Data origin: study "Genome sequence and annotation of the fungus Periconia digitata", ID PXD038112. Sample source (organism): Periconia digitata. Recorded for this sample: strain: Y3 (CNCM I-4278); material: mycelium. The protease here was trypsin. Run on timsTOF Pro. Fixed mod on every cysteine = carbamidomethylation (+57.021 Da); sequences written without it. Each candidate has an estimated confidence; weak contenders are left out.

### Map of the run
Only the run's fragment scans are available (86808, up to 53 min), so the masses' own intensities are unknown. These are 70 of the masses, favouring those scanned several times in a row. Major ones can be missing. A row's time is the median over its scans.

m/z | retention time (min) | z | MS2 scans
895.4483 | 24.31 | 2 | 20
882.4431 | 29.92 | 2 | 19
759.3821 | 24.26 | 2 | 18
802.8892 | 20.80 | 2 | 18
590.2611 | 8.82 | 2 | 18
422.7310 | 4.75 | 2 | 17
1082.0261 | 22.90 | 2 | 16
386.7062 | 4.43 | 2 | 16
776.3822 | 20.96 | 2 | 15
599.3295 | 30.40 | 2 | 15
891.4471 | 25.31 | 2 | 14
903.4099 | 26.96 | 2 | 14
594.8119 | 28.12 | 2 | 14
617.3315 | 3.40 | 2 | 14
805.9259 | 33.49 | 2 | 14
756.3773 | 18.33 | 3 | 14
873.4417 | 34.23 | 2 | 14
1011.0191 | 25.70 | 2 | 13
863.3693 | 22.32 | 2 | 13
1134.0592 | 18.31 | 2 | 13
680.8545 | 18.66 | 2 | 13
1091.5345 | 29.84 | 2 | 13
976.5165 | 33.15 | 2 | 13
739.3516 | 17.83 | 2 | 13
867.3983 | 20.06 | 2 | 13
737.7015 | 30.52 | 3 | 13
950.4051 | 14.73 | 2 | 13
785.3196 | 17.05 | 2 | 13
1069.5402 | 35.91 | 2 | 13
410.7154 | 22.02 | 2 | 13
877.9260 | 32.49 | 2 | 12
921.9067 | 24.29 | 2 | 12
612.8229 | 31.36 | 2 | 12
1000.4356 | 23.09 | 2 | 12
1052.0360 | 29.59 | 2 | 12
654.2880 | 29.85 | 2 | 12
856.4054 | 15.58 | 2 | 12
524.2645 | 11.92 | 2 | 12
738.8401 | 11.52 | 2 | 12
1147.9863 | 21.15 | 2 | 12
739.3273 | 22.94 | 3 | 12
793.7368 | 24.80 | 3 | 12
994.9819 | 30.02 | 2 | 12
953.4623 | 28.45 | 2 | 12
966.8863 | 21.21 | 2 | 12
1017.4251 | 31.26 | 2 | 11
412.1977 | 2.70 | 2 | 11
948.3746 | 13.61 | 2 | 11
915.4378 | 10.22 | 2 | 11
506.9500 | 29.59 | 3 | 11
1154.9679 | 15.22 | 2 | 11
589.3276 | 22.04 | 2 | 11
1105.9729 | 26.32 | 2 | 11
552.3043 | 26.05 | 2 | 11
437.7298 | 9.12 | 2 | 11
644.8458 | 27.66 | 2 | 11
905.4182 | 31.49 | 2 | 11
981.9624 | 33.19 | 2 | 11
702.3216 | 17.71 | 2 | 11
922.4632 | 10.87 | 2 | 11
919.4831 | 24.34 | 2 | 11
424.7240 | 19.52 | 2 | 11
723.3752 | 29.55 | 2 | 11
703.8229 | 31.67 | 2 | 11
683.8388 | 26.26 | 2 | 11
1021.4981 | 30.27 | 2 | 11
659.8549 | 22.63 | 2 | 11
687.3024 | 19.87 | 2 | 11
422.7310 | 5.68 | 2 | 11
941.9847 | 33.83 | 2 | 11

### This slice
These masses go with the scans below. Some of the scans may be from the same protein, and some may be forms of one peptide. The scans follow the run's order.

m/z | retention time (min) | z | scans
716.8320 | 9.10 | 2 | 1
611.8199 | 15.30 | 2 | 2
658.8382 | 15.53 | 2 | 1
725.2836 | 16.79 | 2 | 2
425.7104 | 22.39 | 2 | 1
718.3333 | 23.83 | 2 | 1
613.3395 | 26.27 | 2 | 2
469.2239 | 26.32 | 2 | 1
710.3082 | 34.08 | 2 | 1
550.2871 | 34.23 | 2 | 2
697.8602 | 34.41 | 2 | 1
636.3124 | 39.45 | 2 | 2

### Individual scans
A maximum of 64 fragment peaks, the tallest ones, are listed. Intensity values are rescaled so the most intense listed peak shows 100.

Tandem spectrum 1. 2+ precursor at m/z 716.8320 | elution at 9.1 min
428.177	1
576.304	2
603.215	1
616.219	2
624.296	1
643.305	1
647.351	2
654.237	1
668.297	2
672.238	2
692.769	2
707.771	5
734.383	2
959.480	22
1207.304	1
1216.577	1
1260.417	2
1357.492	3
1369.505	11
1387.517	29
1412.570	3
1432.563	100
ID: ESAGEPQSASTVNR
Assignment confidence: fairly high
Competing matches: n/a
Fragment assignments: 576.304 [y5], 643.305 [y13-H2O^2], 959.480 [y9], 1216.577 [y12]

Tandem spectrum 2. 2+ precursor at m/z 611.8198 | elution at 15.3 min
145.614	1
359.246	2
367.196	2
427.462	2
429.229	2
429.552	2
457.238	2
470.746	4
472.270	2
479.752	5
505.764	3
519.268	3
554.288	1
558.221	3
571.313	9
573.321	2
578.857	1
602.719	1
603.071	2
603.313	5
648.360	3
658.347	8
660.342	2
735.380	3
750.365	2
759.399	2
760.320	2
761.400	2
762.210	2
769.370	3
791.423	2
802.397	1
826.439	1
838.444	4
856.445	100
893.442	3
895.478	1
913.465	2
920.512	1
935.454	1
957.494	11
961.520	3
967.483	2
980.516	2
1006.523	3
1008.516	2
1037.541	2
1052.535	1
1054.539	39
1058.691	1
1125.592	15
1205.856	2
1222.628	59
ID: PAPTPTSPDAIR
Assignment confidence: high
Competing matches: n/a
Fragment assignments: 359.246 [y3], 367.196 [b4], 457.238 [y4-NH3], 470.746 [y9-NH3^2], 519.268 [y10-NH3^2], 554.288 [y5-NH3], 571.313 [y5], 603.313 [p-NH3^2], 658.347 [y6], 759.399 [y7], 838.444 [y8-H2O], 856.445 [y8], 935.454 [b10], 957.494 [y9], 1037.541 [y10-NH3], 1054.539 [y10], 1125.592 [y11], 1222.628 [p]

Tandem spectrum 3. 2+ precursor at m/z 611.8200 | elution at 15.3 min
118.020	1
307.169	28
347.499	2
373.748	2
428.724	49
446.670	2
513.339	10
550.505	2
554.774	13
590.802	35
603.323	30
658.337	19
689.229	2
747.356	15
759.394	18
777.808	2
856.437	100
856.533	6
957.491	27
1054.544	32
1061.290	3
The same precursor as scan 2 and at about the same time. Recurring here: scan 2's y6, y7, y8, y9 and y10.
ID: PAPTPTSPDAIR
Assignment confidence: fairly high
Competing matches: n/a
Fragment assignments: 428.724 [y8^2], 554.774 [y11-NH3^2], 658.337 [y6], 759.394 [y7], 856.437 [y8], 957.491 [y9], 1054.544 [y10]

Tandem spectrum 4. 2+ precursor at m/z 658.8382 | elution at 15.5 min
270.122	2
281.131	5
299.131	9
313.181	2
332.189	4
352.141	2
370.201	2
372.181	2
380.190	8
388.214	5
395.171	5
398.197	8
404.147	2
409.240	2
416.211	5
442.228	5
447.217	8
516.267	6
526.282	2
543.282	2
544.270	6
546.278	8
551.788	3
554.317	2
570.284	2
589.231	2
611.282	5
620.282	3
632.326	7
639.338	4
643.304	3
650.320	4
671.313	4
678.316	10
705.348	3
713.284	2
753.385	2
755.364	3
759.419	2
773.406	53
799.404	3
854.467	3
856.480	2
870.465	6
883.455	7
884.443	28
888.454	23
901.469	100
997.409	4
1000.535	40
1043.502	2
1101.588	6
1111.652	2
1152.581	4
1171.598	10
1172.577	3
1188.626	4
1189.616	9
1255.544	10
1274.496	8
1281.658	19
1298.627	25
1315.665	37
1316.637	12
ID: GASTVQINVDGQK
Assignment confidence: high
Competing matches: n/a
Fragment assignments: 299.131 [b4-H2O], 332.189 [y3], 388.214 [a5], 398.197 [b5-H2O], 416.211 [b5], 442.228 [y8-H2O^2], 447.217 [y4], 544.270 [b6], 546.278 [y5], 639.338 [b7-H2O], 643.304 [y6-NH3], 650.320 [p-NH3^2], 753.385 [b8-H2O], 773.406 [y7], 870.465 [b9], 883.455 [y8-H2O], 884.443 [y8-NH3], 901.469 [y8], 1000.535 [y9], 1101.588 [y10], 1171.598 [y11-NH3], 1188.626 [y11]

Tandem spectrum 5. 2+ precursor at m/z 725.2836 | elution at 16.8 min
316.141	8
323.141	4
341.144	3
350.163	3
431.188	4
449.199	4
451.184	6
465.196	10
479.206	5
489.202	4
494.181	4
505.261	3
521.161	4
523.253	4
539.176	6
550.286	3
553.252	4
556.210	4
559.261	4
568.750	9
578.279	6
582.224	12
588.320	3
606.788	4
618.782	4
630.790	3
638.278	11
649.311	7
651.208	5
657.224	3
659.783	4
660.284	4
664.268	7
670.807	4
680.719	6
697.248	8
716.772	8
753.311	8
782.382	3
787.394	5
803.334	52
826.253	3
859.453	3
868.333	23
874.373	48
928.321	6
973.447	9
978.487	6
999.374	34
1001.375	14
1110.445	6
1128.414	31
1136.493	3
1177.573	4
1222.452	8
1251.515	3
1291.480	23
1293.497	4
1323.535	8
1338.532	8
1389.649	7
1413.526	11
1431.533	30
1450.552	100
ID: SAYEMDDDGYAGR
Assignment confidence: high
Competing matches: n/a
Fragment assignments: 451.184 [b4], 523.253 [y5], 539.176 [internal-YEMD], 556.210 [y10-NH3^2], 582.224 [b5], 638.278 [y6], 697.248 [b6], 716.772 [p-NH3^2], 753.311 [y7], 868.333 [y8], 999.374 [y9], 1128.414 [y10], 1291.480 [y11]

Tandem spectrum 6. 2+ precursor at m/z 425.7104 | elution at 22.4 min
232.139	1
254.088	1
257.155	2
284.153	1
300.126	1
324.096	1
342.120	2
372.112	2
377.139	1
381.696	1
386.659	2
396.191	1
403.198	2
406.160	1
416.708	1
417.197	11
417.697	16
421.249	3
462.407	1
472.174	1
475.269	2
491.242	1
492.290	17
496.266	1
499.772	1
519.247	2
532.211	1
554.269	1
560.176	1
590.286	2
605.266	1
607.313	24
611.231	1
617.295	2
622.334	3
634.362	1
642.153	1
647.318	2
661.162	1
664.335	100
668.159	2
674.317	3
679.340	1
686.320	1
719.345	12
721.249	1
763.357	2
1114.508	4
ID: WGDAFVR
Assignment confidence: fairly high
Competing matches: n/a
Fragment assignments: 416.708 [p-H2O^2], 417.197 [p-NH3^2], 421.249 [y3], 475.269 [y4-NH3], 492.290 [y4], 590.286 [y5-NH3], 607.313 [y5], 647.318 [y6-NH3], 664.335 [y6]

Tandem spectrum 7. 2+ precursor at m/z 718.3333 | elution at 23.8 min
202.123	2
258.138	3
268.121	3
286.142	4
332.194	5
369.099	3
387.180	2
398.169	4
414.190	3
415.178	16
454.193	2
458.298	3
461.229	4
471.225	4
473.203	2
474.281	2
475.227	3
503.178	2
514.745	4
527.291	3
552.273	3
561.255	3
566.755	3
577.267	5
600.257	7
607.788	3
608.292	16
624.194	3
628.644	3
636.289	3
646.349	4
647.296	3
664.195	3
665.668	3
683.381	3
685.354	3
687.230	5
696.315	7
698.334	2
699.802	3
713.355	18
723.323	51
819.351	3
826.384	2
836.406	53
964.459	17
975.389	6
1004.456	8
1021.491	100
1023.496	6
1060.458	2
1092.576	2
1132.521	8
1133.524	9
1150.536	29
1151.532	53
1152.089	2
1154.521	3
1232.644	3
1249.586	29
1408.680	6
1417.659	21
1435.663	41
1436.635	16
ID: DAVEGQIDFEGQK
Assignment confidence: high
Competing matches: n/a
Fragment assignments: 258.138 [a3], 286.142 [b3], 332.194 [y3], 415.178 [b4], 454.193 [b5-H2O], 461.229 [y4], 566.755 [y10-H2O^2], 600.257 [b6], 608.292 [y5], 696.315 [b7-NH3], 713.355 [b7], 723.323 [y6], 836.406 [y7], 964.459 [y8], 1004.456 [y9-NH3], 1021.491 [y9], 1132.521 [y10-H2O], 1133.524 [y10-NH3], 1150.536 [y10], 1249.586 [y11], 1435.663 [p]

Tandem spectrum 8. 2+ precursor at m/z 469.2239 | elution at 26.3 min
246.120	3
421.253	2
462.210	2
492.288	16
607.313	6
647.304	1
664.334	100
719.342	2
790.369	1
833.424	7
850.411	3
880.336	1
Compared with scan 6, this peptide measures about 87.03 Da heavier. The peaks in common include that scan's y3, y4, y5 and y6.
ID: SWGDAFVR
Assignment confidence: high
Competing matches: n/a
Fragment assignments: 246.120 [a2], 421.253 [y3], 492.288 [y4], 607.313 [y5], 647.304 [y6-NH3], 664.334 [y6], 850.411 [y7]

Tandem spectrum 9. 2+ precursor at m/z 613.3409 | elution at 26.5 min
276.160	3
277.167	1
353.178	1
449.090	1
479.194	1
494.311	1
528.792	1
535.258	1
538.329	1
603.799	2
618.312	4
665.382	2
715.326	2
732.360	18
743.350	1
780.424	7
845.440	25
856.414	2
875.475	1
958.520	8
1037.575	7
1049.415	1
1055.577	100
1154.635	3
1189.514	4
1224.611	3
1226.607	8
ID: AVPILNVQDTR
Assignment confidence: high
Competing matches: n/a
Fragment assignments: 276.160 [y2], 618.312 [y5], 715.326 [y6-NH3], 732.360 [y6], 845.440 [y7], 958.520 [y8], 1037.575 [y9-H2O], 1055.577 [y9], 1154.635 [y10]

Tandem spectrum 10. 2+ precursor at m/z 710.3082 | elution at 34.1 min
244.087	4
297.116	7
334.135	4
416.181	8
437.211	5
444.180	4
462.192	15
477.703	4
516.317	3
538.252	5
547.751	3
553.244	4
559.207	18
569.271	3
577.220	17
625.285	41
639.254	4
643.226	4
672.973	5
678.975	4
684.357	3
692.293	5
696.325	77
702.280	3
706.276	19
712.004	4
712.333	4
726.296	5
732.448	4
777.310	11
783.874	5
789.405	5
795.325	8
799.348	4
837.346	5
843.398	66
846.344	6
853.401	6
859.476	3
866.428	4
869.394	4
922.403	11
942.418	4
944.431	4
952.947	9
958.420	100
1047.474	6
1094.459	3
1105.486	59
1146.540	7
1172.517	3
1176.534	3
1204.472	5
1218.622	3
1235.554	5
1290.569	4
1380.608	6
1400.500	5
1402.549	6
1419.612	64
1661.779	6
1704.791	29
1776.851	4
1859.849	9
ID: EGGAFDFASTFDR
Assignment confidence: high
Competing matches: n/a
Fragment assignments: 244.087 [b3], 297.116 [b4-H2O], 334.135 [internal-AFD], 437.211 [y3], 444.180 [b5-H2O], 462.192 [b5], 538.252 [y4], 553.244 [y9^2], 559.207 [b6-H2O], 577.220 [b6], 625.285 [y5], 696.325 [y6], 706.276 [b7-H2O], 777.310 [b8-H2O], 795.325 [b8], 843.398 [y7], 958.420 [y8], 1105.486 [y9], 1176.534 [y10], 1290.569 [y12], 1419.612 [p]

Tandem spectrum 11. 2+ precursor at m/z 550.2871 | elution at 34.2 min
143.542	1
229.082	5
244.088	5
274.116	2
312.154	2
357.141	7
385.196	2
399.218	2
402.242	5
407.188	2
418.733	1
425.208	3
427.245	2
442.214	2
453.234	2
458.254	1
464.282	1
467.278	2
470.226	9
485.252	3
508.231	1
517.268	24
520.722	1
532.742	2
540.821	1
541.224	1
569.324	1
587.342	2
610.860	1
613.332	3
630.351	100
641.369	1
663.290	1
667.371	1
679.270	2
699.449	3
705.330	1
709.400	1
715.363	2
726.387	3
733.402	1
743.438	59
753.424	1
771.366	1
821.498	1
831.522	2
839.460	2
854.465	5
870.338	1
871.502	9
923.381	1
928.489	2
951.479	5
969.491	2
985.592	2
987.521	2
ID: [Acetyl]-ADQLLDQVR
Assignment confidence: high
Competing matches: n/a
Fragment assignments: 229.082 [b2], 357.141 [b3], 402.242 [y3], 427.245 [y7-H2O^2], 470.226 [b4], 485.252 [y8-NH3^2], 517.268 [y4], 613.332 [y5-NH3], 630.351 [y5], 743.438 [y6], 854.465 [y7-NH3], 871.502 [y7], 969.491 [y8-NH3]

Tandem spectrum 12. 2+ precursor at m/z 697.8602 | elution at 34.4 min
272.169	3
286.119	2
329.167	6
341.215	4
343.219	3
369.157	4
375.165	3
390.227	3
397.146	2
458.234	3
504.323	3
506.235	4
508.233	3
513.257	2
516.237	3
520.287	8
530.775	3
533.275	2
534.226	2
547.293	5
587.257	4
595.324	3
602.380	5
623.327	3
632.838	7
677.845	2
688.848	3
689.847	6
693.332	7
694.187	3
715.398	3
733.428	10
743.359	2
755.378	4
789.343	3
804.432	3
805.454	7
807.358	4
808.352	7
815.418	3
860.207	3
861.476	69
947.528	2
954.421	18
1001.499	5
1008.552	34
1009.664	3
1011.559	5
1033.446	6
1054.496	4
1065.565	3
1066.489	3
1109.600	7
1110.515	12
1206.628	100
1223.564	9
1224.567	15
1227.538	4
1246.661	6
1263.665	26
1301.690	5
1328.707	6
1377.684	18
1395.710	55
ID: MGPTFGAMVLSGVK
Assignment confidence: high
Competing matches: n/a
Fragment assignments: 286.119 [b3], 369.157 [b4-H2O], 390.227 [y4], 506.235 [a5], 516.237 [b5-H2O], 534.226 [b5], 595.324 [y12-NH3^2], 602.380 [y6], 623.327 [y13-H2O^2], 688.848 [p-H2O^2], 715.398 [y7-H2O], 733.428 [y7], 861.476 [y9], 1008.552 [y10], 1109.600 [y11], 1206.628 [y12], 1246.661 [y13-NH3], 1263.665 [y13]

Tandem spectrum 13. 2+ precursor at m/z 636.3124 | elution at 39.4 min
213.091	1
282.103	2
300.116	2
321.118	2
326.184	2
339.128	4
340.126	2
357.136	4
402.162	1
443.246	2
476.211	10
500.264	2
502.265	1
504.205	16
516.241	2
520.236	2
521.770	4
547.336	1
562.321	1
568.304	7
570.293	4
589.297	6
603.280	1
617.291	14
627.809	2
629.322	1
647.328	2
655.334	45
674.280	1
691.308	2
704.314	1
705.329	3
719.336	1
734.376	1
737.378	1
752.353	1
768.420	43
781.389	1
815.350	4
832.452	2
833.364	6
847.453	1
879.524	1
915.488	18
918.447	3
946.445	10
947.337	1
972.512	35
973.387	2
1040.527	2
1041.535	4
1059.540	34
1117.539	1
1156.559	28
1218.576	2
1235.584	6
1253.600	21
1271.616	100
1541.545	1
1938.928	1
ID: DPSGFLSEIIGH
Assignment confidence: high
Competing matches: n/a
Fragment assignments: 213.091 [b2], 282.103 [b3-H2O], 300.116 [b3], 326.184 [y3], 339.128 [b4-H2O], 357.136 [b4], 443.246 [internal-LSEI], 476.211 [a5], 502.265 [internal-PSGFL], 504.205 [b5], 568.304 [y5], 589.297 [a6], 617.291 [b6], 627.809 [p-NH3^2], 655.334 [y6], 704.314 [b7], 768.420 [y7], 815.350 [b8-H2O], 833.364 [b8], 915.488 [y8], 918.447 [a9], 946.445 [b9], 972.512 [y9], 1041.535 [b10-H2O], 1059.540 [b10], 1271.616 [p]

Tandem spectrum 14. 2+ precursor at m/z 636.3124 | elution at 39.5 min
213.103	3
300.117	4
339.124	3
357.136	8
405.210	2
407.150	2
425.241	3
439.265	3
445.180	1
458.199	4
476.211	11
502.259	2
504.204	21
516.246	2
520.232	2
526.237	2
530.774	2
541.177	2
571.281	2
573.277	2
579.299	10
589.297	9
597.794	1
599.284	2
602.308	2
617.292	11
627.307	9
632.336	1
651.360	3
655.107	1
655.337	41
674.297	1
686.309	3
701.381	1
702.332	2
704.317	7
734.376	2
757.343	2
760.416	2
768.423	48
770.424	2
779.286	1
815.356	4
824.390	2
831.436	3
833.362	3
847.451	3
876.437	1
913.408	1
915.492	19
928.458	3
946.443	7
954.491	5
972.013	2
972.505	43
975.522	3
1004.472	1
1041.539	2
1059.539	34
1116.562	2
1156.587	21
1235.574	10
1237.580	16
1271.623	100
Same precursor as scan 13 and at about the same time. The peaks in common include scan 13's b7, b8, b9, b10, y6, y7, y8 and y9.
ID: DPSGFLSEIIGH
Assignment confidence: high
Competing matches: n/a
Fragment assignments: 300.117 [b3], 339.124 [b4-H2O], 357.136 [b4], 405.210 [internal-SGFL], 439.265 [y4], 476.211 [a5], 502.259 [internal-PSGFL], 504.204 [b5], 589.297 [a6], 599.284 [b6-H2O], 617.292 [b6], 627.307 [p-H2O^2], 655.337 [y6], 686.309 [b7-H2O], 704.317 [b7], 768.423 [y7], 815.356 [b8-H2O], 833.362 [b8], 915.492 [y8], 928.458 [b9-H2O], 946.443 [b9], 954.491 [y9-H2O], 972.505 [y9], 1041.539 [b10-H2O], 1059.539 [b10], 1116.562 [b11], 1156.587 [y11], 1271.623 [p]

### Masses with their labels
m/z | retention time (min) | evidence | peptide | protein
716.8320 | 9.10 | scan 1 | ESAGEPQSASTVNR | Uncharacterized protein (A0A9W4XRY0)
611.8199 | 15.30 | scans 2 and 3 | PAPTPTSPDAIR | Thiamine thiazole synthase (A0A9W4UFL5)
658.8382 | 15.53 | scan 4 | GASTVQINVDGQK | Signal peptidase complex subunit 1 (A0A9W4UEL5)
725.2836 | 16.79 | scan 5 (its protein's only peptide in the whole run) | SAYEMDDDGYAGR | Uncharacterized protein (A0A9W4UFI9) (rests on one peptide)
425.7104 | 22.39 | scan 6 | WGDAFVR | U6 snRNA-associated Sm-like protein LSm6 (A0A9W4UT51)
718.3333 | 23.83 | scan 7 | DAVEGQIDFEGQK | Signal peptidase complex subunit 1 (A0A9W4UEL5)
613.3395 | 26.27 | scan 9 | AVPILNVQDTR | Uncharacterized protein (A0A9W4XRY0)
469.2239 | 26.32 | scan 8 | SWGDAFVR | U6 snRNA-associated Sm-like protein LSm6 (A0A9W4UT51)
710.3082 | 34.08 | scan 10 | EGGAFDFASTFDR | Uncharacterized protein (A0A9W4XRY0)
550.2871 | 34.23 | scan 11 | [Acetyl]-ADQLLDQVR | Signal peptidase complex subunit 1 (A0A9W4UEL5)
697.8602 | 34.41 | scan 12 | MGPTFGAMVLSGVK | Thiamine thiazole synthase (A0A9W4UFL5)
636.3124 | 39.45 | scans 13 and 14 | DPSGFLSEIIGH | U6 snRNA-associated Sm-like protein LSm6 (A0A9W4UT51)

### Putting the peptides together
- Scans 1, 9 and 10: 3 peptides of Uncharacterized protein (PDIGIT_LOCUS3604, A0A9W4XRY0). These scans cover residues 95-105, 143-155 and 223-236 of its 282 residues.
- Scans 2, 3 and 12: 2 peptides of Thiamine thiazole synthase (PDIGIT_LOCUS7161, A0A9W4UFL5). These scans cover residues 192-203 and 303-316 of its 334 residues.
- Scans 4, 7 and 11: 3 peptides of Signal peptidase complex subunit 1 (PDIGIT_LOCUS6340, A0A9W4UEL5). These scans cover residues 2-23 and 88-100 of its 102 residues.
- Scans 6, 8, 13 and 14: 3 peptides of U6 snRNA-associated Sm-like protein LSm6 (PDIGIT_LOCUS14774, A0A9W4UT51). These scans cover residues 105-116 and 157-164 of its 182 residues.